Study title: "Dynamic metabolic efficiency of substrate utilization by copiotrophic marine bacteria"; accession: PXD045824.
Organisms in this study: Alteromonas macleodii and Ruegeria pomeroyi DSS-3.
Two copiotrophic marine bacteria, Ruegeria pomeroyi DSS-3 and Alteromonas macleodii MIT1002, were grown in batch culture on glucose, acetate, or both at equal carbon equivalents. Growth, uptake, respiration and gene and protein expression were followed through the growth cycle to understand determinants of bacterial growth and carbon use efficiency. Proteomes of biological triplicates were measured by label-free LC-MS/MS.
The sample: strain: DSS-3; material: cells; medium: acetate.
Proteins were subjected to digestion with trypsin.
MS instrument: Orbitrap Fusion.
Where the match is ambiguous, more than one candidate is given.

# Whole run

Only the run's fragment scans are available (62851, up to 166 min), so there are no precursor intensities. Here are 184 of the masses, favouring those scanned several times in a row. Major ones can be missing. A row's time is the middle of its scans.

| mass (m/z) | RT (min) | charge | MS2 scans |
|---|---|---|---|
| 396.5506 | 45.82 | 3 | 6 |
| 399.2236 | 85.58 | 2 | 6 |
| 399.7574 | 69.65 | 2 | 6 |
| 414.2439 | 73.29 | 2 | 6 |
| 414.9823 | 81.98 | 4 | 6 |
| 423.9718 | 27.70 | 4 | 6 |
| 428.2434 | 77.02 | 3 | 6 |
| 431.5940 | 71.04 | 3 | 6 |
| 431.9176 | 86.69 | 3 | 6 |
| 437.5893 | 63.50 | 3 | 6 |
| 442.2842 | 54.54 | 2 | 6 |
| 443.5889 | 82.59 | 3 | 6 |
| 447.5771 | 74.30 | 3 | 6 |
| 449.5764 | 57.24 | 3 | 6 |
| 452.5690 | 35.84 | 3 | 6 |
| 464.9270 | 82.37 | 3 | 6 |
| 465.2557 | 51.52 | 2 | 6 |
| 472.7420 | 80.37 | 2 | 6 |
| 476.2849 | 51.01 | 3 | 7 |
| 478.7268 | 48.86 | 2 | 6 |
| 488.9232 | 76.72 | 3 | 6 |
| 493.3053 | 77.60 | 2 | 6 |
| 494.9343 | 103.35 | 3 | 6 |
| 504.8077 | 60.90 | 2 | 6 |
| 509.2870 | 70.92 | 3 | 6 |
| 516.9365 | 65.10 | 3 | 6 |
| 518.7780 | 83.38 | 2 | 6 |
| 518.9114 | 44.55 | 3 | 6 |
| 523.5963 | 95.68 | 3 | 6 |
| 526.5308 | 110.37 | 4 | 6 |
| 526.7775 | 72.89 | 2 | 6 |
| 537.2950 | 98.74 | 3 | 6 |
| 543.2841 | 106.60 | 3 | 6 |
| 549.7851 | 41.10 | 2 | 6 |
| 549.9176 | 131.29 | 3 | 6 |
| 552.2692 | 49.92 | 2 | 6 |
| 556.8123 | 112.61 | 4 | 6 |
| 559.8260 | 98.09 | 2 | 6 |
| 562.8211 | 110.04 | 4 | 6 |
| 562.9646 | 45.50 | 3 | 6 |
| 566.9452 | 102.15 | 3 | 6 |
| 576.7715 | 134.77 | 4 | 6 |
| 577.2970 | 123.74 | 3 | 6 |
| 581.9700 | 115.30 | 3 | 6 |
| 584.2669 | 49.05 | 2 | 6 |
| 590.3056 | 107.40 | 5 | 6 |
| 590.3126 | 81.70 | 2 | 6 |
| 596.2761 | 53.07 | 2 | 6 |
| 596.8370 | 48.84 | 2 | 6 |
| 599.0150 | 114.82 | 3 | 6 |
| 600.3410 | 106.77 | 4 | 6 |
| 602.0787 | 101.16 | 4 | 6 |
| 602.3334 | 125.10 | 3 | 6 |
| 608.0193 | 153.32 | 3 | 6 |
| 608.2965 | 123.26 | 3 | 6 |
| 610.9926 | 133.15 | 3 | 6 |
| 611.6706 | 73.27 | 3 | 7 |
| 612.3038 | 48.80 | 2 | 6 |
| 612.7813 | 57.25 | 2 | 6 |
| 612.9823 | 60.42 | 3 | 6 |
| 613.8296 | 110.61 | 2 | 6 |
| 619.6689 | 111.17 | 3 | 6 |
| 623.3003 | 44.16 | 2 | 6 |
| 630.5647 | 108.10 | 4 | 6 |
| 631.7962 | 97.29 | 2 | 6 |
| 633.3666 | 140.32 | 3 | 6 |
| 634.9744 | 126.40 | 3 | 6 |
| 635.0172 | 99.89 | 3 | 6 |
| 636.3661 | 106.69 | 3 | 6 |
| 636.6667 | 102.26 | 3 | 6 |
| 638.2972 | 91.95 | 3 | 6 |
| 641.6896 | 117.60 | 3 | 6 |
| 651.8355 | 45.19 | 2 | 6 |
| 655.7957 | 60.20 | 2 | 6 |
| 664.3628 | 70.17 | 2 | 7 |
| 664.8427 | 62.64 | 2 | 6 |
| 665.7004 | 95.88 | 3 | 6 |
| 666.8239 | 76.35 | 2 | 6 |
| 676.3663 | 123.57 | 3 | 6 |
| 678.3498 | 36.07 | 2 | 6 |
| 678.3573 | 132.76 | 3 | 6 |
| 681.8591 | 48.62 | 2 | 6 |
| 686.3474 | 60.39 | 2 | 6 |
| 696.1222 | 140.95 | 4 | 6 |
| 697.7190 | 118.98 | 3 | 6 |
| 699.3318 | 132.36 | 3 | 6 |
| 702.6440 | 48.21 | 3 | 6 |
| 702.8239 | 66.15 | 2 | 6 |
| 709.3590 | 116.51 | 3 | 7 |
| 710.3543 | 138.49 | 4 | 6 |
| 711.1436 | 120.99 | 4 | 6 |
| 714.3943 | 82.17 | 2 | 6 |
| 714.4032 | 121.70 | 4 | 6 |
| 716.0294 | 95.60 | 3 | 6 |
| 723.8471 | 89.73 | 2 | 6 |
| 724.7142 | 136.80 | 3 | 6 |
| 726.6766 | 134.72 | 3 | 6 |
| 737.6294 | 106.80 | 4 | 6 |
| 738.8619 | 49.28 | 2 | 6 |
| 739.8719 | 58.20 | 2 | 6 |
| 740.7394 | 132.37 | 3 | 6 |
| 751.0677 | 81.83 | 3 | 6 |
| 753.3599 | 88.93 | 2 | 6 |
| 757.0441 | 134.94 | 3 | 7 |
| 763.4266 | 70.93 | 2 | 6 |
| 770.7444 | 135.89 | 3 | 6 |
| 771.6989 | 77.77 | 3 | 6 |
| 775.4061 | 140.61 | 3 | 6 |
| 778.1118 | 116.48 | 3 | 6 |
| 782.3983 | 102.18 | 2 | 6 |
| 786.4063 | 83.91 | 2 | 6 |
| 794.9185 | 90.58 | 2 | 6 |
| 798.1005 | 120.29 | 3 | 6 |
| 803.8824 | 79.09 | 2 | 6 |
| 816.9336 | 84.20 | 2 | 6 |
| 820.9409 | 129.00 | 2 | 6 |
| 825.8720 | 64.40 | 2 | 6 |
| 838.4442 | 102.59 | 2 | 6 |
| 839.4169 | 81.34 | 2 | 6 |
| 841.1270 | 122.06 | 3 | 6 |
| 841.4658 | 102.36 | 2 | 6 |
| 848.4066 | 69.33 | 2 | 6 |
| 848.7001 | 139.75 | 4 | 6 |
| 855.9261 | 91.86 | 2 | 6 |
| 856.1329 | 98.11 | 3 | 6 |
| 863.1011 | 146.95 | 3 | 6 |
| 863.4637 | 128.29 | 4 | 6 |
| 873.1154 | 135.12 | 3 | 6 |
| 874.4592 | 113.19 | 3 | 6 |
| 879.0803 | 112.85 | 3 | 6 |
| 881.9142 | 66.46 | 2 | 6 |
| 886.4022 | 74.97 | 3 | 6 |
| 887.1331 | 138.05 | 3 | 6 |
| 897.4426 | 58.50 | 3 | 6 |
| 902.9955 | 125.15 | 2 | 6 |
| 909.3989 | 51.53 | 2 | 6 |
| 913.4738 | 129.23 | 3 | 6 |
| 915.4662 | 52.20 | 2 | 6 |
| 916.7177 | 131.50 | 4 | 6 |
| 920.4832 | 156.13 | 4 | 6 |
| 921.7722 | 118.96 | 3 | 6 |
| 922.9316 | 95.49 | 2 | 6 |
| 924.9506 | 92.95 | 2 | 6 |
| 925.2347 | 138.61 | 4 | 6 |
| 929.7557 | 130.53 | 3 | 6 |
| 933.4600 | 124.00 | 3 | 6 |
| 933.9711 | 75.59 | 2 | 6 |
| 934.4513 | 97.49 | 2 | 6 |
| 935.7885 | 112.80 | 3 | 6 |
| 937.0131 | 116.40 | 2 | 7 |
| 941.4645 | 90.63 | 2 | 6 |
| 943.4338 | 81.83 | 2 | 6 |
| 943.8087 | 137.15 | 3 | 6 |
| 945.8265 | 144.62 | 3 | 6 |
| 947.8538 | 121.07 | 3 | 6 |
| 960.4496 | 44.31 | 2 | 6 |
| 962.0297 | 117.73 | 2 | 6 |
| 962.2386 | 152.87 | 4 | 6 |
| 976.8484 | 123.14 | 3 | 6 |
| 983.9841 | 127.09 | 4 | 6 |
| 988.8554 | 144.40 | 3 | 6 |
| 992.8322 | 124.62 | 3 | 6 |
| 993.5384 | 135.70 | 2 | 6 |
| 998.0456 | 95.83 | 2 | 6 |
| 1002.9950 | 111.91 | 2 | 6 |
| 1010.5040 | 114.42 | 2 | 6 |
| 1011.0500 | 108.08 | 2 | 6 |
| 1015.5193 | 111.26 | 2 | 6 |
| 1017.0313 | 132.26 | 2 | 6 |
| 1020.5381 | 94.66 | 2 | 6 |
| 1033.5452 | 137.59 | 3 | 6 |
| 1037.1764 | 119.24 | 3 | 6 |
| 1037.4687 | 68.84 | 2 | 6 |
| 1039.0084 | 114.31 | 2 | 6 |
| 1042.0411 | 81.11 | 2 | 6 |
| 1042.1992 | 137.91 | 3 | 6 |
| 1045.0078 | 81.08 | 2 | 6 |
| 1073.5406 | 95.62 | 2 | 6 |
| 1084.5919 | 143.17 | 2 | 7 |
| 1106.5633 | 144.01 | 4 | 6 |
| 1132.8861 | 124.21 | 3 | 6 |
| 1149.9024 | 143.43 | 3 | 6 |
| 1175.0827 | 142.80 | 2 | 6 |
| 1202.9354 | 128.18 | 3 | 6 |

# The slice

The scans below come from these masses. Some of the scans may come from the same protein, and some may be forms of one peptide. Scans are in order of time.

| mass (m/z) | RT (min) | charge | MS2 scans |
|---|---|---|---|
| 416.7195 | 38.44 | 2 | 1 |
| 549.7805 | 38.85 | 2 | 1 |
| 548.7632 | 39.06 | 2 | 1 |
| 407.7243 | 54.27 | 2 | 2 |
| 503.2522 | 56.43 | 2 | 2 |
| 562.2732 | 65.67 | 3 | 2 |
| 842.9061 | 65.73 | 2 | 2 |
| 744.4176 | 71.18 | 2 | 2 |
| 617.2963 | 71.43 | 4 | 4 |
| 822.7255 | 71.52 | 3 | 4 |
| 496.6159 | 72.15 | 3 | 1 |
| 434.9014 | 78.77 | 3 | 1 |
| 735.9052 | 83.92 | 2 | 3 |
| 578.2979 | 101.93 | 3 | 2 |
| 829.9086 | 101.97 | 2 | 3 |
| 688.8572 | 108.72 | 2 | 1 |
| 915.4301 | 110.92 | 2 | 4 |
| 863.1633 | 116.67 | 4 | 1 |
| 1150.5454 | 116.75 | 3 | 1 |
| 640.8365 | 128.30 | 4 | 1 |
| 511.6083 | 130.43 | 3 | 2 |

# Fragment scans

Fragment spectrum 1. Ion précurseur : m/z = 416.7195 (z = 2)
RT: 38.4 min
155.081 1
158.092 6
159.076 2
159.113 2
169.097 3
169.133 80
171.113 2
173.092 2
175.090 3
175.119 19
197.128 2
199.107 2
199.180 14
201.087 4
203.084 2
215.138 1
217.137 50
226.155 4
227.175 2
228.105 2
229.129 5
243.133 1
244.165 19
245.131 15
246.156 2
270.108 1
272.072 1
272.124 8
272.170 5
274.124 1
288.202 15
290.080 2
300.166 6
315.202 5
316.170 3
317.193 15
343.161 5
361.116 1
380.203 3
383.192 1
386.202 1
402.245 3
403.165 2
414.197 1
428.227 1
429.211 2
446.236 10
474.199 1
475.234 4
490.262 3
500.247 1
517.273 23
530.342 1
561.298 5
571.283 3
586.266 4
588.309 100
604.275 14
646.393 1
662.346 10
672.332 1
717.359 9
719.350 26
Peaks accounted for:
175.119  y1 +R
246.156  y2 +A
317.193  y3 +A
446.236  y4 +E
517.273  y5 +A
588.309  y6 +A
719.350  y7 +M
245.131  b2 +LM
316.170  b3 +A
158.092  y1-NH3
229.129  y2-NH3
300.166  y3-NH3
428.227  y4-H2O
429.211  y4-NH3
500.247  y5-NH3
571.283  y6-NH3
217.137  a2
173.092  internal AE-CO
175.090  internal MA-CO
201.087  internal AE
203.084  internal MA
272.124  internal AAE
274.124  internal MAA
343.161  internal AAEA
403.165  internal MAAE
Leading candidate: LMAAEAAR
Est. probability: 99%
Close rivals: none close
Likely interfering peptide: IIEC(+57.02)APK [z=2] - b2 227.175, y2 244.165, y3 315.202, y4 475.234, y5 604.275, y6 717.359

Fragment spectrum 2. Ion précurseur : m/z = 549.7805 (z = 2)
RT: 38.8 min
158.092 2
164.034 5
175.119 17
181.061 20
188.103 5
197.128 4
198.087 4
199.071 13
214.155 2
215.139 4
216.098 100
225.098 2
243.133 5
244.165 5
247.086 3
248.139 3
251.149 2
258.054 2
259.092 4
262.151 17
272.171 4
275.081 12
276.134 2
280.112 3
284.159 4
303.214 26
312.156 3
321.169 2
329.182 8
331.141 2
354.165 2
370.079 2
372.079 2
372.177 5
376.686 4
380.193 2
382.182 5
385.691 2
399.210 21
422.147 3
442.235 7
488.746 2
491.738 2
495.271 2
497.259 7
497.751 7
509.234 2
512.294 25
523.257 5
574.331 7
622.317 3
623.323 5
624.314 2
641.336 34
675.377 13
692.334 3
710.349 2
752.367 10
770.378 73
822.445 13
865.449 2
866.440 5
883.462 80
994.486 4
Peaks accounted for:
175.119  y1 +R
262.151  y2 +S
399.210  y3 +H
512.294  y4 +L
641.336  y5 +E
321.169  y5^2+
770.378  y6 +E
385.691  y6^2+
883.462  y7 +I
442.235  y7^2+
216.098  b2 +SQ
329.182  b3 +I
158.092  y1-NH3
382.182  y3-NH3
495.271  y4-NH3
248.139  y4-NH3^2+
623.323  y5-H2O
624.314  y5-NH3
752.367  y6-H2O
376.686  y6-H2O^2+
865.449  y7-H2O
866.440  y7-NH3
994.486  y8-NH3
497.259  y8-H2O^2+
497.751  y8-NH3^2+
198.087  b2-H2O
199.071  b2-NH3
312.156  b3-NH3
188.103  a2
215.139  internal IE-CO
225.098  internal HS
243.133  internal IE
251.149  internal LH
259.092  internal EE
354.165  internal IEE-H2O
372.177  internal IEE
380.193  internal ELH
509.234  internal EELH
Leading candidate: SQIEELHSR
Est. probability: 99%
Close rivals: none close
Likely interfering peptide: NC(+57.02)FTGVDKR [z=2] - b2 275.081, y2 303.214, b3 422.147, y5 574.331, y6 675.377, y7 822.445

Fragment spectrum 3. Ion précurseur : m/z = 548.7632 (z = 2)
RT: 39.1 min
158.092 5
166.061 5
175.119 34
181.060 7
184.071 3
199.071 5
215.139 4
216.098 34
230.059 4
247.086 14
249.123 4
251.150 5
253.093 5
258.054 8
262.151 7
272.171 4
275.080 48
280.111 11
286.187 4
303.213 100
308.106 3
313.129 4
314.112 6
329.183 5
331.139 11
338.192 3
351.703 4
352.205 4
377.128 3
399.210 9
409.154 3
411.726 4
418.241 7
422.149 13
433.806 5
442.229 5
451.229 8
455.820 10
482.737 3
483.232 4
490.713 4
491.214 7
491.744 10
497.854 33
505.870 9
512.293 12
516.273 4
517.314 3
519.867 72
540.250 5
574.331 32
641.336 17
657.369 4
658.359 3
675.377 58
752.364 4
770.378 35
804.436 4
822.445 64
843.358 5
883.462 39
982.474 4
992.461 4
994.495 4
Peaks accounted for:
175.119  y1 +R
303.213  y2 +K
418.241  y3 +D
574.331  y5 +GV
675.377  y6 +T
338.192  y6^2+
822.445  y7 +F
411.726  y7^2+
982.474  y8 +C(+57.02)
491.744  y8^2+
275.080  b2 +NC(+57.02)
422.149  b3 +F
158.092  y1-NH3
286.187  y2-NH3
657.369  y6-H2O
804.436  y7-H2O
482.737  y8-H2O^2+
483.232  y8-NH3^2+
258.054  b2-NH3
247.086  a2
540.250  precursor-NH3^2+
249.123  internal FT
280.111  internal C(+57.02)F-CO
308.106  internal C(+57.02)F
409.154  internal C(+57.02)FT
Leading candidate: NC(+57.02)FTGVDKR
Est. probability: 99%
Close rivals: none close

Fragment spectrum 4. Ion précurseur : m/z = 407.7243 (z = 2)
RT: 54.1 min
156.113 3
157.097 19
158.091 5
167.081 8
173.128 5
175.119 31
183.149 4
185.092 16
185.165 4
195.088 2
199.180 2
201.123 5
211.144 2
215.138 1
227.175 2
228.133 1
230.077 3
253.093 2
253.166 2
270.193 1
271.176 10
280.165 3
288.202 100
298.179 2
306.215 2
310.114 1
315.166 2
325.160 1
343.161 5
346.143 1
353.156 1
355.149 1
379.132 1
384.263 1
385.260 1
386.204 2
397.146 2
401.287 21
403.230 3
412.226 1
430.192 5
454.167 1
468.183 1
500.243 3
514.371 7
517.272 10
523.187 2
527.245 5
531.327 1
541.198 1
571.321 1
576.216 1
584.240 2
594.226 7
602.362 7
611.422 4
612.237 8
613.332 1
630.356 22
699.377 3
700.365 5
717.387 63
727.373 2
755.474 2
Peaks accounted for:
175.119  y1 +R
288.202  y2 +I
403.230  y3 +D
517.272  y4 +N
630.356  y5 +L
717.387  y6 +S
185.092  b2 +PS
298.179  b3 +L
527.245  b5 +ND
158.091  y1-NH3
270.193  y2-H2O
271.176  y2-NH3
386.204  y3-NH3
500.243  y4-NH3
613.332  y5-NH3
699.377  y6-H2O
700.365  y6-NH3
167.081  b2-H2O
280.165  b3-H2O
157.097  a2
173.128  internal SL-CO
201.123  internal SL
228.133  internal LN
230.077  internal ND
315.166  internal SLN
343.161  internal LND
430.192  internal SLND
Leading candidate: PSLNDIR
Est. probability: 99%
Close rivals: none close
Likely interfering peptide: ASGHDGSPIILR [z=3] - b4 353.156, y3 401.287, b5 468.183, y4 514.371, y5 611.422, b7 612.237, y7 755.474

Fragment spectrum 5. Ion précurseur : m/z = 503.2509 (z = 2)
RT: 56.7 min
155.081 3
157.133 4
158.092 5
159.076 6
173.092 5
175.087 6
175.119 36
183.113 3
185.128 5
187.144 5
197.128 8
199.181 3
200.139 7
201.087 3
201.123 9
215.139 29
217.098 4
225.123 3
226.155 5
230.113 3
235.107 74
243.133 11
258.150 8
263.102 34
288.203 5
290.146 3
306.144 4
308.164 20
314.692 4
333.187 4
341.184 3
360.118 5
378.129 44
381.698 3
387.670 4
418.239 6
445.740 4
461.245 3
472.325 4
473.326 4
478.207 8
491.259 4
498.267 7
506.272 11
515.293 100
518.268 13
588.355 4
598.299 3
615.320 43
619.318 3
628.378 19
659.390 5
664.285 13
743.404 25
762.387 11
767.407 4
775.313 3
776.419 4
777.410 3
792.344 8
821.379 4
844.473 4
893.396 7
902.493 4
Peaks accounted for:
175.119  y1 +R
290.146  y2 +D
418.239  y3 +K
515.293  y4 +P
258.150  y4^2+
628.378  y5 +I
314.692  y5^2+
743.404  y6 +D
445.740  y7^2+ +F
263.102  b2 +DF
378.129  b3 +D
158.092  y1-NH3
498.267  y4-NH3
360.118  b3-H2O
235.107  a2
226.155  internal PK
341.184  internal PKD
Leading candidate: DFDIPKDR
Est. probability: 99%
Close rivals: none close

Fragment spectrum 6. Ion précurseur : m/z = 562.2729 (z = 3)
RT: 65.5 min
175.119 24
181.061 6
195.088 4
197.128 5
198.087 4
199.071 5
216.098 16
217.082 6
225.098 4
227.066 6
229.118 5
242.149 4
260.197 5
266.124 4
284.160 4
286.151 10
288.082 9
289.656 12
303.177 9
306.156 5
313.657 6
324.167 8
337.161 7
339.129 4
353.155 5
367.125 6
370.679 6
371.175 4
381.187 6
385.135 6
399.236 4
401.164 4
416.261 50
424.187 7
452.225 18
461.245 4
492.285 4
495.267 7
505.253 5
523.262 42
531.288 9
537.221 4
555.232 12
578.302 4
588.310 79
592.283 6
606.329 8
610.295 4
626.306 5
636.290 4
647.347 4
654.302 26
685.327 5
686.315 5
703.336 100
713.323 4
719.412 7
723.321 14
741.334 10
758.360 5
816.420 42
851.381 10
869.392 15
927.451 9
Peaks accounted for:
175.119  y1 +R
303.177  y2 +Q
416.261  y3 +L
531.288  y4 +D
588.310  y5 +G
703.336  y6 +D
816.420  y7 +L
324.167  b3 +VSH
381.187  b4 +G
452.225  b5 +A
523.262  b6 +A
654.302  b7 +M
741.334  b8 +S
371.175  b8^2+
869.392  b9 +Q
286.151  y2-NH3
399.236  y3-NH3
685.327  y6-H2O
686.315  y6-NH3
927.451  y8-NH3
306.156  b3-H2O
505.253  b6-H2O
636.290  b7-H2O
723.321  b8-H2O
851.381  b9-H2O
495.267  a6
626.306  a7
195.088  internal HG
198.087  internal SQ-H2O
216.098  internal SQ
225.098  internal SH
229.118  internal LD
242.149  internal QL
266.124  internal HGA
288.082  internal DGD
337.161  internal HGAA
353.155  internal SHGA
401.164  internal LDGD
Leading candidate: VSHGAAMSQLDGDLQR
Est. probability: 99%
Close rivals: none close

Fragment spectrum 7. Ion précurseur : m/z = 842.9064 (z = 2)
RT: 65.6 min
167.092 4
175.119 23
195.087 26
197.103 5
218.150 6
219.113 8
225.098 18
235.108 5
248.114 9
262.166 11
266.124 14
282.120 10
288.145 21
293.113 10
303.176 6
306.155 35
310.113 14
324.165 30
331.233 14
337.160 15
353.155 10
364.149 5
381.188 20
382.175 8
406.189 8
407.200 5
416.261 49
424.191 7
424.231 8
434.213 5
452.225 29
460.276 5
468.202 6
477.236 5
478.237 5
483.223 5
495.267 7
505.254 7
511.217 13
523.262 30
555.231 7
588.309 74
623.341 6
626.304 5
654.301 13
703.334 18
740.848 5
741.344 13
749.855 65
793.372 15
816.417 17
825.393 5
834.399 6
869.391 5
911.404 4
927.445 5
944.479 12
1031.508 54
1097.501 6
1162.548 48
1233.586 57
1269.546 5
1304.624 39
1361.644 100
Same neutral mass as scan 6, at another charge and at about the same time. Shared peaks include scan 6's b7, b9, y1, y2, y3, y5, y6 and y7.
Peaks accounted for:
175.119  y1 +R
303.176  y2 +Q
416.261  y3 +L
588.309  y5 +GD
703.334  y6 +D
816.417  y7 +L
944.479  y8 +Q
1031.508  y9 +S
1162.548  y10 +M
1233.586  y11 +A
1304.624  y12 +A
1361.644  y13 +G
749.855  y14^2+ +H
793.372  y15^2+ +S
324.165  b3 +VSH
381.188  b4 +G
452.225  b5 +A
523.262  b6 +A
654.301  b7 +M
869.391  b9 +SQ
1097.501  b11 +LD
1269.546  b13 +GD
927.445  y8-NH3
740.848  y14-H2O^2+
306.155  b3-H2O
434.213  b5-H2O
505.254  b6-H2O
483.223  b10-NH3^2+
424.231  a5
495.267  a6
626.304  a7
834.399  precursor-NH3^2+
167.092  internal HG-CO
195.087  internal HG
197.103  internal SH-CO
225.098  internal SH
266.124  internal HGA
282.120  internal SHG
337.160  internal HGAA
353.155  internal SHGA
Leading candidate: VSHGAAMSQLDGDLQR
Est. probability: 99%
Close rivals: none close

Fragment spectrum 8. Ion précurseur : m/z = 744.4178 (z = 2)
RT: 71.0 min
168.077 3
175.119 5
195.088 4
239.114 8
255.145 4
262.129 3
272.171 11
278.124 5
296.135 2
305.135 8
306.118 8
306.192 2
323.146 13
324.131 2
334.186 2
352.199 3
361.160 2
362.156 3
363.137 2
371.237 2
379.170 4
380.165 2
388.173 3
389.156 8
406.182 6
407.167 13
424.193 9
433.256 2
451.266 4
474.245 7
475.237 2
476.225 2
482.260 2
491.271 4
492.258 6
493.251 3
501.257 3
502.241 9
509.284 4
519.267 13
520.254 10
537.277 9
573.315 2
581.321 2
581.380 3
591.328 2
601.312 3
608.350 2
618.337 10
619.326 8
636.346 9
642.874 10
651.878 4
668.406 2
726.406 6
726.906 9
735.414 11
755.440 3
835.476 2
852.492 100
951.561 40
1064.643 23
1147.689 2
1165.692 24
Peaks accounted for:
175.119  y1 +R
272.171  y2 +P
371.237  y3 +V
581.380  y5 +PL
668.406  y6 +S
755.440  y7 +S
852.492  y8 +P
951.561  y9 +V
1064.643  y10 +I
1165.692  y11 +T
651.878  y12^2+ +H
323.146  b3 +QGH
424.193  b4 +T
537.277  b5 +I
636.346  b6 +V
255.145  y2-NH3
1147.689  y11-H2O
642.874  y12-H2O^2+
168.077  b2-H2O
305.135  b3-H2O
306.118  b3-NH3
406.182  b4-H2O
407.167  b4-NH3
519.267  b5-H2O
520.254  b5-NH3
618.337  b6-H2O
509.284  a5
608.350  a6
735.414  precursor-H2O^2+
195.088  internal GH
239.114  internal HT
278.124  internal GHT-H2O
296.135  internal GHT
334.186  internal HTI-H2O
352.199  internal HTI
451.266  internal HTIV
482.260  internal PSSPL
Leading candidate: QGHTIVPSSPLVPR
Est. probability: 99%
Close rivals: none close

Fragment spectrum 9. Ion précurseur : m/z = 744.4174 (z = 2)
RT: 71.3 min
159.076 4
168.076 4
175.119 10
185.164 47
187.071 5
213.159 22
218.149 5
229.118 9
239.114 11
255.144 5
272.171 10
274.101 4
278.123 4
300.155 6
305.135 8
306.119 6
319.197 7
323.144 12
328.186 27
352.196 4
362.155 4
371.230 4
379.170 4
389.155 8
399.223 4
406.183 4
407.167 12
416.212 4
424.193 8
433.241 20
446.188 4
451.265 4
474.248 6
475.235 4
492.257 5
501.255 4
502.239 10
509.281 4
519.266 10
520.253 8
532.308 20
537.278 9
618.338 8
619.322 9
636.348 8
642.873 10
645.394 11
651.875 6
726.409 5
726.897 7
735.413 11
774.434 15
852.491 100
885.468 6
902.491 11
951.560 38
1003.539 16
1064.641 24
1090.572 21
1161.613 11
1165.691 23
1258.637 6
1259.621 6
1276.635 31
The same precursor as scan 8 and at about the same time. Shared peaks include scan 8's b6, y1, y2, y8, y9, y10, y11 and y12^2+.
Peaks accounted for:
175.119  y1 +R
272.171  y2 +P
852.491  y8
951.560  y9 +V
1064.641  y10 +I
1165.691  y11 +T
651.875  y12^2+ +H
323.144  b3 +QGH
424.193  b4 +T
537.278  b5 +I
636.348  b6 +V
255.144  y2-NH3
642.873  y12-H2O^2+
168.076  b2-H2O
305.135  b3-H2O
306.119  b3-NH3
406.183  b4-H2O
407.167  b4-NH3
519.266  b5-H2O
520.253  b5-NH3
618.338  b6-H2O
619.322  b6-NH3
509.281  a5
735.413  precursor-H2O^2+
239.114  internal HT
352.196  internal HTI
451.265  internal HTIV
Leading candidate: QGHTIVPSSPLVPR
Est. probability: 99%
Close rivals: none close
Likely interfering peptide: VLDASTQEIVNTAK [z=2] - b2 213.159, y2 218.149, y3 319.197, b3 328.186, b4 399.223, y4 433.241, y5 532.308, y6 645.394, y7 774.434, y8 902.491, y9 1003.539, y10 1090.572, y11 1161.613, y12 1276.635

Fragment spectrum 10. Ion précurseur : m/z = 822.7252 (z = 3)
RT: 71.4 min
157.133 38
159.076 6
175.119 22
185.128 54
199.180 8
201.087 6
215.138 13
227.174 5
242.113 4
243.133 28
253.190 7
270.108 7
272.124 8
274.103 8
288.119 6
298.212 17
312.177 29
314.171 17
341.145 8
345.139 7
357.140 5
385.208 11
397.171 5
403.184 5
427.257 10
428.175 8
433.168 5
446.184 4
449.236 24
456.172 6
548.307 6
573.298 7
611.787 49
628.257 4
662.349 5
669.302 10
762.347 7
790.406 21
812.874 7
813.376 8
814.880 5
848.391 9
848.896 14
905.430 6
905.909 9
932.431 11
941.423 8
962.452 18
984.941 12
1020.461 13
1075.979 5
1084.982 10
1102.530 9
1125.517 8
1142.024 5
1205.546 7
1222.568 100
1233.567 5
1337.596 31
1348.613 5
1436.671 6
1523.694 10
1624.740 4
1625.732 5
Peaks accounted for:
175.119  y1 +R
312.177  y2 +H
449.236  y3 +H
548.307  y4 +V
662.349  y5 +N
790.406  y6 +Q
905.430  y7 +D
962.452  y8 +G
1125.517  y9 +Y
1222.568  y10 +P
611.787  y10^2+
1337.596  y11 +D
669.302  y11^2+
1436.671  y12 +V
1523.694  y13 +S
762.347  y13^2+
1624.740  y14 +T
812.874  y14^2+
848.391  y15^2+ +A
905.909  y16^2+ +D
941.423  y17^2+ +A
984.941  y18^2+ +S
1020.461  y19^2+ +A
1084.982  y20^2+ +E
185.128  b2 +AL
298.212  b3 +I
427.257  b4 +E
1205.546  y10-NH3
1075.979  y20-H2O^2+
157.133  a2
159.076  internal AS
199.180  internal LI-CO
201.087  internal EA
215.138  internal IE-CO
227.174  internal LI
243.133  internal IE
270.108  internal EAS-H2O
274.103  internal SAD
288.119  internal EAS
314.171  internal IEA
345.139  internal ASAD
403.184  internal TSVD
433.168  internal DPYG
813.376  y14^2+ 13C
848.896  y15^2+ 13C
1625.732  y14 13C
Leading candidate: ALIEASADATSVDPYGDQNVHHR
Est. probability: 99%
Close rivals: none close

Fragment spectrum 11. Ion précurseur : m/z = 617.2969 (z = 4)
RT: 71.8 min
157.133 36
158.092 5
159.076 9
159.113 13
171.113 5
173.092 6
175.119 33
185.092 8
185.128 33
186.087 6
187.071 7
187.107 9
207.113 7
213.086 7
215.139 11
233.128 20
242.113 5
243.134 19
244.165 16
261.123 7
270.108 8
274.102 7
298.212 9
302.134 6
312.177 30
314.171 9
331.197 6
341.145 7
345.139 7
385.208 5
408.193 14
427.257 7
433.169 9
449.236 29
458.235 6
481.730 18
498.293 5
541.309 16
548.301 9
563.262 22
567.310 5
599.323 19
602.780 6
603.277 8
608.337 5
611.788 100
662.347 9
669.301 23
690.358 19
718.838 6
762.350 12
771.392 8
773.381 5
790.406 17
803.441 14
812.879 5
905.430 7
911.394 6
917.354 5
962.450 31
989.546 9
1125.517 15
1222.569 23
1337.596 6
Same neutral mass as scan 10, at another charge and at about the same time. Shared peaks include scan 10's y8, y9, y10, y10^2+, y11, y11^2+, y13^2+ and y14^2+.
Peaks accounted for:
175.119  y1 +R
312.177  y2 +H
449.236  y3 +H
548.301  y4 +V
662.347  y5 +N
790.406  y6 +Q
905.430  y7 +D
962.450  y8 +G
481.730  y8^2+
1125.517  y9 +Y
563.262  y9^2+
1222.569  y10 +P
611.788  y10^2+
408.193  y10^3+
1337.596  y11 +D
669.301  y11^2+
718.838  y12^2+ +V
762.350  y13^2+ +S
812.879  y14^2+ +T
185.128  b2 +AL
298.212  b3 +I
427.257  b4 +E
498.293  b5 +A
771.392  b8 +SAD
158.092  y1-NH3
773.381  y6-NH3
602.780  y10-H2O^2+
603.277  y10-NH3^2+
567.310  b6-H2O
157.133  a2
159.076  internal AS
159.113  internal SV-CO
173.092  internal AT
185.092  internal DP-CO
187.071  internal AD
187.107  internal SV
213.086  internal DP
215.139  internal IE-CO
233.128  internal PY-CO
243.134  internal IE
261.123  internal PY
274.102  internal SAD
302.134  internal SVD
314.171  internal IEA
345.139  internal ASAD
433.169  internal DPYG
Leading candidate: ALIEASADATSVDPYGDQNVHHR
Est. probability: 99%
Close rivals: none close

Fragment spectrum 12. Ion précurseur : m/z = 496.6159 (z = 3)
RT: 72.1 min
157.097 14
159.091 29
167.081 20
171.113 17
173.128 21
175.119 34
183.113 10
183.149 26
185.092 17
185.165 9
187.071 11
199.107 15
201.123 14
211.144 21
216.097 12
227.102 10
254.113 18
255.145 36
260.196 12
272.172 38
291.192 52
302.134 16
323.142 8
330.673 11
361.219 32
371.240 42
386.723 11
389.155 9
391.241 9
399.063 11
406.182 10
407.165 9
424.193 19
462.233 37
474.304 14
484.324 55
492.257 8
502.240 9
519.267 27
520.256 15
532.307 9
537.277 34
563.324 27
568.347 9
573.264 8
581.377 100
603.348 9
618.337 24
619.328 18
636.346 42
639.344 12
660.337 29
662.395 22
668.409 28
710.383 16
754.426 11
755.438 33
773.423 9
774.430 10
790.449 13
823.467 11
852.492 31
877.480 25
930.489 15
The same neutral mass as scan 8, in a different charge state. The peaks in common include that scan's b6, y1, y2, y3, y5, y6, y7 and y8.
Peaks accounted for:
175.119  y1 +R
272.172  y2 +P
371.240  y3 +V
484.324  y4 +L
581.377  y5 +P
291.192  y5^2+
668.409  y6 +S
755.438  y7 +S
852.492  y8 +P
323.142  b3 +QGH
424.193  b4 +T
537.277  b5 +I
636.346  b6 +V
255.145  y2-NH3
406.182  b4-H2O
407.165  b4-NH3
519.267  b5-H2O
520.256  b5-NH3
618.337  b6-H2O
157.097  internal PS-CO
167.081  internal PS-H2O
183.149  internal PL-CO
185.092  internal PS
211.144  internal PL
Leading candidate: QGHTIVPSSPLVPR
Est. probability: 99%
Close rivals: none close

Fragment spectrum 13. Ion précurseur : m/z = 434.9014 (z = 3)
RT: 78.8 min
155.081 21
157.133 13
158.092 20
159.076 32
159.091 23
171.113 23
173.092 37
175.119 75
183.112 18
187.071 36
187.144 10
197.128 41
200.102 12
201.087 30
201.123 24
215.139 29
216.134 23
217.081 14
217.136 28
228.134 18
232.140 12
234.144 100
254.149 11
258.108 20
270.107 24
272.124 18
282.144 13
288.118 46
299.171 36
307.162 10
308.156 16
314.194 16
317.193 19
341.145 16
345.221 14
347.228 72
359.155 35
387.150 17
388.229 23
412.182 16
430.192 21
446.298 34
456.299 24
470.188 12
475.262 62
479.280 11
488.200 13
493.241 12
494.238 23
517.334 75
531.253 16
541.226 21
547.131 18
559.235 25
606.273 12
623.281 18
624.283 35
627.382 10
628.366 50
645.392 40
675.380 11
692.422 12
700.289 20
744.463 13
Peaks accounted for:
234.144  y2 +SK
347.228  y3 +L
446.298  y4 +V
517.334  y5 +A
645.392  y6 +Q
744.463  y7 +V
173.092  b2 +AT
288.118  b3 +D
359.155  b4 +A
430.192  b5 +A
559.235  b6 +E
216.134  y2-H2O
215.139  y4-NH3^2+
627.382  y6-H2O
628.366  y6-NH3
314.194  y6-H2O^2+
155.081  b2-H2O
270.107  b3-H2O
341.145  b4-H2O
412.182  b5-H2O
541.226  b6-H2O
159.076  internal DA-CO
171.113  internal AV
183.112  internal LS-H2O
187.071  internal DA
200.102  internal QA
201.087  internal AE
201.123  internal LS
217.081  internal TD
228.134  internal VQ
258.108  internal DAA
272.124  internal AAE
299.171  internal VQA
387.150  internal DAAE
Leading candidate: ATDAAEVQAVLSK
Est. probability: 99%
Close rivals: none close

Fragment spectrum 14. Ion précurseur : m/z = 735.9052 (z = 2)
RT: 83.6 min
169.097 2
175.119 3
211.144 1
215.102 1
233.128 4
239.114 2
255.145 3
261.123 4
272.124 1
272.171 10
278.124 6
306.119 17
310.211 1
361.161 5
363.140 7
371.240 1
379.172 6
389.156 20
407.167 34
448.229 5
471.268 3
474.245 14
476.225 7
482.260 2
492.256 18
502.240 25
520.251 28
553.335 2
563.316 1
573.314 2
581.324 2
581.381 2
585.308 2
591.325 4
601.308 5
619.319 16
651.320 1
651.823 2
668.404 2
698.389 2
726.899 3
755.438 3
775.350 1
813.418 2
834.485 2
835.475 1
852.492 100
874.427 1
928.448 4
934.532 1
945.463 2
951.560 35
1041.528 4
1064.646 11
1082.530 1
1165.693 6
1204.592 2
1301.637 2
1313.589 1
Against scan 9, the neutral mass is about 17.02 Da lighter. The peaks in common include that scan's y1, y2, y8, y9, y10 and y11. Moved by the same mass: that scan's b3 to 306.119, b4 to 407.167, b5 to 520.251, b6 to 619.319.
Peaks accounted for:
175.119  y1 +R
272.171  y2 +P
371.240  y3 +V
581.381  y5 +PL
668.404  y6 +S
755.438  y7 +S
852.492  y8 +P
951.560  y9 +V
1064.646  y10 +I
1165.693  y11 +T
306.119  b3 +(-17.03)-QGH
407.167  b4 +T
520.251  b5 +I
619.319  b6 +V
255.145  y2-NH3
834.485  y8-H2O
934.532  y9-NH3
389.156  b4-H2O
502.240  b5-H2O
601.308  b6-H2O
278.124  a3
379.172  a4
492.256  a5
591.325  a6
726.899  precursor-H2O^2+
211.144  internal PL
239.114  internal HT
272.124  internal PSS
310.211  internal IVP
482.260  internal PSSPL
Leading candidate: (-17.03)-QGHTIVPSSPLVPR
Est. probability: 99%
Close rivals: none close

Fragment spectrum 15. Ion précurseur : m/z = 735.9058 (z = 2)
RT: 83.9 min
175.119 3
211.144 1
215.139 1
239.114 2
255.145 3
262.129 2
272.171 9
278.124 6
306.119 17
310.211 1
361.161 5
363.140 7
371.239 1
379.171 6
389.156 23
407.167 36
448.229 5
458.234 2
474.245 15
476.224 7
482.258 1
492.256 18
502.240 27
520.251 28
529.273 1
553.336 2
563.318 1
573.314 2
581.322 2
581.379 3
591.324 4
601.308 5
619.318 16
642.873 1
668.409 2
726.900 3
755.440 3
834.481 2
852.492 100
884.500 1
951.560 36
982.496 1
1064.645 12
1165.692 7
The same precursor as scan 14 and at about the same time. The peaks in common include that scan's y3, y5, y6, y7, y8, y9, y10 and y11.
Peaks accounted for:
175.119  y1 +R
272.171  y2 +P
371.239  y3 +V
581.379  y5 +PL
668.409  y6 +S
755.440  y7 +S
852.492  y8 +P
951.560  y9 +V
1064.645  y10 +I
1165.692  y11 +T
306.119  b3 +(-17.03)-QGH
407.167  b4 +T
520.251  b5 +I
619.318  b6 +V
255.145  y2-NH3
834.481  y8-H2O
642.873  y12-H2O^2+
389.156  b4-H2O
502.240  b5-H2O
601.308  b6-H2O
591.324  b12-H2O^2+
278.124  a3
379.171  a4
492.256  a5
726.900  precursor-H2O^2+
211.144  internal PL
215.139  internal TI
239.114  internal HT
310.211  internal IVP
482.258  internal PSSPL
Leading candidate: (-17.03)-QGHTIVPSSPLVPR
Est. probability: 99%
Close rivals: none close

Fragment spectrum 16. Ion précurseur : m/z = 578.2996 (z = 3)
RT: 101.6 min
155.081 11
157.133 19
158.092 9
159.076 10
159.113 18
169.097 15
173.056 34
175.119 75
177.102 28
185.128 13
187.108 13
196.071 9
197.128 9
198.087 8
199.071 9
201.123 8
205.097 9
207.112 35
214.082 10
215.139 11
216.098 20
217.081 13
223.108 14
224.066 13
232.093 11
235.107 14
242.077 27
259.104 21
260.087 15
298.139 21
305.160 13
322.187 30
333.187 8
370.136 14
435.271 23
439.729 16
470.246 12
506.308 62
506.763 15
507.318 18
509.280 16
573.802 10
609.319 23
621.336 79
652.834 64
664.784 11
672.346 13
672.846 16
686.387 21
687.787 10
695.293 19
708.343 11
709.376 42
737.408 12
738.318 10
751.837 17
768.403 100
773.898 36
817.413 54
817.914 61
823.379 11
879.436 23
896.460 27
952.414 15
Peaks accounted for:
175.119  y1 +R
509.280  y8^2+
573.802  y9^2+ +E
609.319  y10^2+ +A
652.834  y11^2+ +S
709.376  y12^2+ +L
773.898  y13^2+ +E
817.413  y14^2+ +S
187.108  b2 +VS
158.092  y1-NH3
169.097  b2-H2O
298.139  b3-H2O
159.113  a2
817.914  y14^2+ 13C
Leading candidate: VSELSAELEMLRAER
Est. probability: 99%
Close rivals: none close

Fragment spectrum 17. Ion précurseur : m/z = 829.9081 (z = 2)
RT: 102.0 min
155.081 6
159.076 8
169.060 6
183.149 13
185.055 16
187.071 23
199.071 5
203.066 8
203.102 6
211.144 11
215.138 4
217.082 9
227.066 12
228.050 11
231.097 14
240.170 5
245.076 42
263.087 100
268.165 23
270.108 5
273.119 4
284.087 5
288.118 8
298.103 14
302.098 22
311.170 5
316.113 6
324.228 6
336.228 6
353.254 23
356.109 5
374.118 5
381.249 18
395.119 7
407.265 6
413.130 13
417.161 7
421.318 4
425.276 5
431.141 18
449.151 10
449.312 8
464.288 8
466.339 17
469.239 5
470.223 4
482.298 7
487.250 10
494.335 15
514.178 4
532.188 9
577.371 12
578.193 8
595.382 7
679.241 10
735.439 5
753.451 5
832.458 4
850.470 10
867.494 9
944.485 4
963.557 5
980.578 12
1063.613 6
Peaks accounted for:
263.087  y2 +DE
449.151  y4 +GE
578.193  y5 +E
679.241  y6 +T
268.165  b3 +LGP
381.249  b4 +L
494.335  b5 +L
595.382  b6 +T
753.451  b8 +SA
867.494  b9 +N
980.578  b10 +L
245.076  y2-H2O
374.118  y3-H2O
431.141  y4-H2O
577.371  b6-H2O
735.439  b8-H2O
850.470  b9-NH3
963.557  b10-NH3
1063.613  b11-H2O
240.170  a3
353.254  a4
466.339  a5
155.081  internal GP
159.076  internal SA
169.060  internal EG-H2O
183.149  internal PL-CO
187.071  internal EG
203.102  internal TE-CO
211.144  internal PL
215.138  internal LT
231.097  internal TE
270.108  internal TEG-H2O
273.119  internal SAN
284.087  internal GED-H2O
288.118  internal TEG
298.103  internal EGE-H2O
302.098  internal GED
316.113  internal EGE
324.228  internal PLL
417.161  internal TEGE
425.276  internal PLLT
Leading candidate: LGPLLTSANLTEGEDE
Est. probability: 99%
Close rivals: none close

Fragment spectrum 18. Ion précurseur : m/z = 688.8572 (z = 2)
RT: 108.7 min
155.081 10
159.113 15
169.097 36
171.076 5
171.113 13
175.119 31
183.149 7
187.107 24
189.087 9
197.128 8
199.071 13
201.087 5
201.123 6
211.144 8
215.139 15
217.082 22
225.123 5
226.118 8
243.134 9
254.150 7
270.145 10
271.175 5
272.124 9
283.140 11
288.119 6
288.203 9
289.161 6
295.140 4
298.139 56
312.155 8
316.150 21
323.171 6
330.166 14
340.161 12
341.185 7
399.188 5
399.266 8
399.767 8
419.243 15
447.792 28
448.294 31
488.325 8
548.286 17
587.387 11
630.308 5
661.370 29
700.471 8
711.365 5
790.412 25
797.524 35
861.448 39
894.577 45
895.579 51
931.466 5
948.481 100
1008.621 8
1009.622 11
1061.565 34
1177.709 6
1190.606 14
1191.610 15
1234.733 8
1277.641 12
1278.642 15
Peaks accounted for:
175.119  y1 +R
288.203  y2 +L
419.243  y3 +M
548.286  y4 +E
661.370  y5 +L
790.412  y6 +E
861.448  y7 +A
948.481  y8 +S
1061.565  y9 +L
1190.606  y10 +E
1277.641  y11 +S
187.107  b2 +VS
316.150  b3 +E
271.175  y2-NH3
169.097  b2-H2O
298.139  b3-H2O
159.113  a2
189.087  internal SE-CO
199.071  internal SE-H2O
201.087  internal AE
201.123  internal LS
215.139  internal EL-CO
217.082  internal SE
225.123  internal EL-H2O
243.134  internal EL
288.119  internal SAE
312.155  internal SEL-H2O
330.166  internal SEL
1191.610  y10 13C
1278.642  y11 13C
Leading candidate: VSELSAELEMLR
Est. probability: 99%
Close rivals: none close
Likely interfering peptide: VATSVGDVVGPANPPLVTLVR [z=3] - b2 171.113, y5 587.387, b7 630.308, y6 700.471, y7 797.524, y8 894.577, y9 1008.621

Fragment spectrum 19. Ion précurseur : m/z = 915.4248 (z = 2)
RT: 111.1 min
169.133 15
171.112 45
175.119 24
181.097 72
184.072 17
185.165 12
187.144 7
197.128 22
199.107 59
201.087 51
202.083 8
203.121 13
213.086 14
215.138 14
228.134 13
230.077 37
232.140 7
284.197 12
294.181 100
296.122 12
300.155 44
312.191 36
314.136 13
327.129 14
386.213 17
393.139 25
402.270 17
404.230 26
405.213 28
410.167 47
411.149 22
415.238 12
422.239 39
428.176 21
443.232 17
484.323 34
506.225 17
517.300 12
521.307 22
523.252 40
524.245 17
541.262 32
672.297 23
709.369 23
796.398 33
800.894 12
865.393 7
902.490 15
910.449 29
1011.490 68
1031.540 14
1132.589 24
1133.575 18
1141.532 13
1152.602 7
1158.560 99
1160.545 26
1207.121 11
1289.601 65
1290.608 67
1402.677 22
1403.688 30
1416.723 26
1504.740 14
Peaks accounted for:
294.181  y2 +FK
422.239  y3 +Q
521.307  y4 +V
709.369  y6 +GM
796.398  y7 +S
910.449  y8 +N
1011.490  y9 +T
1158.560  y10 +F
1289.601  y11 +M
1402.677  y12 +L
800.894  y14^2+ +PT
230.077  b2 +ND
327.129  b3 +P
428.176  b4 +T
541.262  b5 +L
672.297  b6 +M
404.230  y3-H2O
405.213  y3-NH3
1141.532  y10-NH3
410.167  b4-H2O
411.149  b4-NH3
523.252  b5-H2O
202.083  a2
171.112  internal PT-CO
181.097  internal PT-H2O
187.144  internal TL-CO
197.128  internal TL-H2O
199.107  internal PT
213.086  internal DP
215.138  internal TL
228.134  internal VQ
296.122  internal DPT-H2O
312.191  internal PTL
314.136  internal DPT
443.232  internal PTLM
1290.608  y11 13C
1403.688  y12 13C
Leading candidate: NDPTLMFTNSGMVQFK
Est. probability: 90%
Close rivals: none close

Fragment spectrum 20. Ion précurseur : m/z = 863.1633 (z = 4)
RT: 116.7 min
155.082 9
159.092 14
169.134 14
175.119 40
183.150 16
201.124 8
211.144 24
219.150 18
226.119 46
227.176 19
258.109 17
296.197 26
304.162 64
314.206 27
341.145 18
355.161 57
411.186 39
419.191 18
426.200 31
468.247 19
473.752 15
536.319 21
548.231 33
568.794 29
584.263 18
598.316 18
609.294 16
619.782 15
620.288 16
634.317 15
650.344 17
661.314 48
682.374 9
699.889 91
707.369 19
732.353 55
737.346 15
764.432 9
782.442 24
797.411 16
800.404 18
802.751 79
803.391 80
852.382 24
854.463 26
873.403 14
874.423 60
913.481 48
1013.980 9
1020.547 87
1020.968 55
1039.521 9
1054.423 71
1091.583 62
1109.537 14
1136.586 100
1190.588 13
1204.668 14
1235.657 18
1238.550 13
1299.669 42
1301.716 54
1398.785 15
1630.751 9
Peaks accounted for:
175.119  y1 +R
304.162  y2 +E
419.191  y3 +D
548.231  y4 +E
661.314  y5 +L
732.353  y6 +A
803.391  y7 +A
874.423  y8 +A
1630.751  y16
1020.968  y20^2+
598.316  b7
782.442  b9 +LA
913.481  b10 +M
764.432  b9-H2O
355.161  internal PQE
411.186  internal PPSE
426.200  internal PQEA
Leading candidate: IGAGVEALAMPQEAAPPSEPTGADSDLAAALEDER
Est. probability: 90%
Close rivals: none close

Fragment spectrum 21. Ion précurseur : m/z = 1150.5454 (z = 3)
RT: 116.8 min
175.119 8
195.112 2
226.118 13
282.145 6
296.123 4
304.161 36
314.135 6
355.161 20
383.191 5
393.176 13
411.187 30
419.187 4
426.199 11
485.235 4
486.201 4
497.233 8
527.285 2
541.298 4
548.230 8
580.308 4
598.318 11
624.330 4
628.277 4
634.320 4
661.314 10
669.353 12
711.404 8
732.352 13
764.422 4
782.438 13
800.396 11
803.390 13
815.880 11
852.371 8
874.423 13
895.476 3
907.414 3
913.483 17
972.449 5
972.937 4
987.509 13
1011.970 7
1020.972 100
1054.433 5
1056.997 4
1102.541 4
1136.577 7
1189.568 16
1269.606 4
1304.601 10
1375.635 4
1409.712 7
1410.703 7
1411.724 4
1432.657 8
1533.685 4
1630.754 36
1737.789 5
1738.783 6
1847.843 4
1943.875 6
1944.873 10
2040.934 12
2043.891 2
The same neutral mass as scan 20, at another charge and at about the same time. Recurring here: scan 20's y3, y4, y5, y6, y7, y8, y16 and y20^2+.
Peaks accounted for:
175.119  y1 +R
304.161  y2 +E
419.187  y3 +D
548.230  y4 +E
661.314  y5 +L
732.352  y6 +A
803.390  y7 +A
874.423  y8 +A
987.509  y9 +L
1102.541  y10 +D
1189.568  y11 +S
1304.601  y12 +D
1375.635  y13 +A
1432.657  y14 +G
1630.754  y16 +PT
815.880  y16^2+
1943.875  y19 +PSE
972.449  y19^2+
2040.934  y20 +P
1020.972  y20^2+
527.285  b6
598.318  b7 +A
711.404  b8 +L
782.438  b9 +A
913.483  b10 +M
1409.712  b15
1011.970  y20-H2O^2+
580.308  b7-H2O
764.422  b9-H2O
895.476  b10-H2O
195.112  internal PP
226.118  internal PQ
282.145  internal PPS
296.123  internal PSE-H2O
314.135  internal PSE
355.161  internal PQE
411.187  internal PPSE
426.199  internal PQEA
486.201  internal MPQE
497.233  internal PQEAA
1410.703  b15 13C
1944.873  y19 13C
Leading candidate: IGAGVEALAMPQEAAPPSEPTGADSDLAAALEDER
Est. probability: 99%
Close rivals: none close

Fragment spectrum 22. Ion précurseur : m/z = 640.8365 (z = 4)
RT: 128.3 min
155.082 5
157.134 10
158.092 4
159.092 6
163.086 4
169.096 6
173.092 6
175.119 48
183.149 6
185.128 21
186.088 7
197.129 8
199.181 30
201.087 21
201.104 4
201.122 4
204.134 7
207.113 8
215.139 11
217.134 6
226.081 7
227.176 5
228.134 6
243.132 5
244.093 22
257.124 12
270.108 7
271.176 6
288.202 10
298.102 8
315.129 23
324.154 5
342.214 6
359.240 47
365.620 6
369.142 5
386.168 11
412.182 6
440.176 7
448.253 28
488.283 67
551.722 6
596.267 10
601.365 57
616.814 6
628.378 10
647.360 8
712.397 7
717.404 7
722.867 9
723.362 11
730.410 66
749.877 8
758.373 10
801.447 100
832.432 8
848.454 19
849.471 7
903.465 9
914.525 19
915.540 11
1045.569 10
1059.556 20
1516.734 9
Peaks accounted for:
175.119  y1 +R
288.202  y2 +L
359.240  y3 +A
488.283  y4 +E
601.365  y5 +L
730.410  y6 +E
801.447  y7 +A
914.525  y8 +L
1045.569  y9 +M
257.124  b3 +AAN
386.168  b4 +E
722.867  b15^2+
758.373  b16^2+ +A
158.092  y1-NH3
271.176  y2-NH3
342.214  y3-NH3
712.397  y6-H2O
369.142  b4-NH3
440.176  b5-NH3
596.267  b7-NH3
749.877  b16-NH3^2+
157.134  internal LA-CO
173.092  internal EA-CO
185.128  internal LA
186.088  internal AN
199.181  internal LI-CO
201.087  internal EA
215.139  internal EL-CO
226.081  internal NE-H2O
227.176  internal LI
228.134  internal IN
243.132  internal EL
244.093  internal NE
315.129  internal ANE
Leading candidate: AANEAGVGEPHLINAAMLAELEALR
Est. probability: 99%
Close rivals: none close

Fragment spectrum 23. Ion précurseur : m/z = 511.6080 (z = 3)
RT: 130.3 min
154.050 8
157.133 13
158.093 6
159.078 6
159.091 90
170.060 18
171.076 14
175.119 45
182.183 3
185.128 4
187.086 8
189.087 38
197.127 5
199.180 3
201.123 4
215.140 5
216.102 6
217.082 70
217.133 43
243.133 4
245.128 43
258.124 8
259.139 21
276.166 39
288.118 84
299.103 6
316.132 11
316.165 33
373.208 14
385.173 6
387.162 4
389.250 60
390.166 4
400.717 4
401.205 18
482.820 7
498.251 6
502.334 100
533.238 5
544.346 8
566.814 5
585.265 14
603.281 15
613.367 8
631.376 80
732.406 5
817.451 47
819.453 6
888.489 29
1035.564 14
Peaks accounted for:
175.119  y1 +R
276.166  y2 +T
389.250  y3 +I
502.334  y4 +L
631.376  y5 +E
817.451  y6 +W
888.489  y7 +A
1035.564  y8 +F
566.814  y9^2+ +P
217.082  b2 +SE
288.118  b3 +A
401.205  b4 +I
498.251  b5 +P
158.093  y1-NH3
259.139  y2-NH3
613.367  y5-H2O
400.717  y6-NH3^2+
189.087  a2
373.208  a4
157.133  internal AI-CO
185.128  internal AI
197.127  internal IT-H2O
215.140  internal IT
217.133  internal PF-CO
243.133  internal EL
245.128  internal PF
258.124  internal AW
316.165  internal PFA
159.091  imm. W
Leading candidate: SEAIPFAWELITR
Est. probability: 99%
Close rivals: none close

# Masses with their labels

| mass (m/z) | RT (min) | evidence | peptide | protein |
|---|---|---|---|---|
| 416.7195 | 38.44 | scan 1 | LMAAEAAR | WHEP-TRS domain-containing protein (Q5LSA2) |
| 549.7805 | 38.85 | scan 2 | SQIEELHSR | WHEP-TRS domain-containing protein (Q5LSA2) |
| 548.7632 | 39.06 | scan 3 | NC(+57.02)FTGVDKR | alaS |
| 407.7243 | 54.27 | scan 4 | PSLNDIR | alaS |
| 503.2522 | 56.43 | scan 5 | DFDIPKDR | alaS |
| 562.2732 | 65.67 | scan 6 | VSHGAAMSQLDGDLQR | WHEP-TRS domain-containing protein (Q5LSA2) |
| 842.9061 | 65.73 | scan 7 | VSHGAAMSQLDGDLQR | WHEP-TRS domain-containing protein (Q5LSA2) |
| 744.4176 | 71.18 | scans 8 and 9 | QGHTIVPSSPLVPR | alaS |
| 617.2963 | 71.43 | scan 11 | ALIEASADATSVDPYGDQNVHHR | alaS |
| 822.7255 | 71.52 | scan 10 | ALIEASADATSVDPYGDQNVHHR | alaS |
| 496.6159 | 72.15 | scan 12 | QGHTIVPSSPLVPR | alaS |
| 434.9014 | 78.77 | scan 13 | ATDAAEVQAVLSK | WHEP-TRS domain-containing protein (Q5LSA2) |
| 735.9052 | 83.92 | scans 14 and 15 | (-17.03)-QGHTIVPSSPLVPR | alaS |
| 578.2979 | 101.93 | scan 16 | VSELSAELEMLRAER | WHEP-TRS domain-containing protein (Q5LSA2) |
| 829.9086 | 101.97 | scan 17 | LGPLLTSANLTEGEDE | WHEP-TRS domain-containing protein (Q5LSA2) |
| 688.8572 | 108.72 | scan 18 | VSELSAELEMLR | WHEP-TRS domain-containing protein (Q5LSA2) |
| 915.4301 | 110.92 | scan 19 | NDPTLMFTNSGMVQFK | alaS |
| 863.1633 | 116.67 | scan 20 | IGAGVEALAMPQEAAPPSEPTGADSDLAAALEDER | WHEP-TRS domain-containing protein (Q5LSA2) |
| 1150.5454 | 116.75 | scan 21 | IGAGVEALAMPQEAAPPSEPTGADSDLAAALEDER | WHEP-TRS domain-containing protein (Q5LSA2) |
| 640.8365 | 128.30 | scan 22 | AANEAGVGEPHLINAAMLAELEALR | WHEP-TRS domain-containing protein (Q5LSA2) |
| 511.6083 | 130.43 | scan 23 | SEAIPFAWELITR | alaS |

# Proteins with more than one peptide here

- Scans 1, 2, 6, 7, 13, 16, 17, 18, 20, 21 and 22: 9 peptides of WHEP-TRS domain-containing protein (SPO1866, Q5LSA2). These scans cover residues 2-10, 18-52, 107-114, 190-220, 237-261 and 265-293 of its 293 residues.
- Scans 3, 4, 5, 8, 9, 10, 11, 12, 14, 15, 19 and 23: 7 peptides of Alanine--tRNA ligase (alaS, Q5LRU1). These scans cover residues 2-8, 18-56, 104-124 and 251-273 of its 890 residues.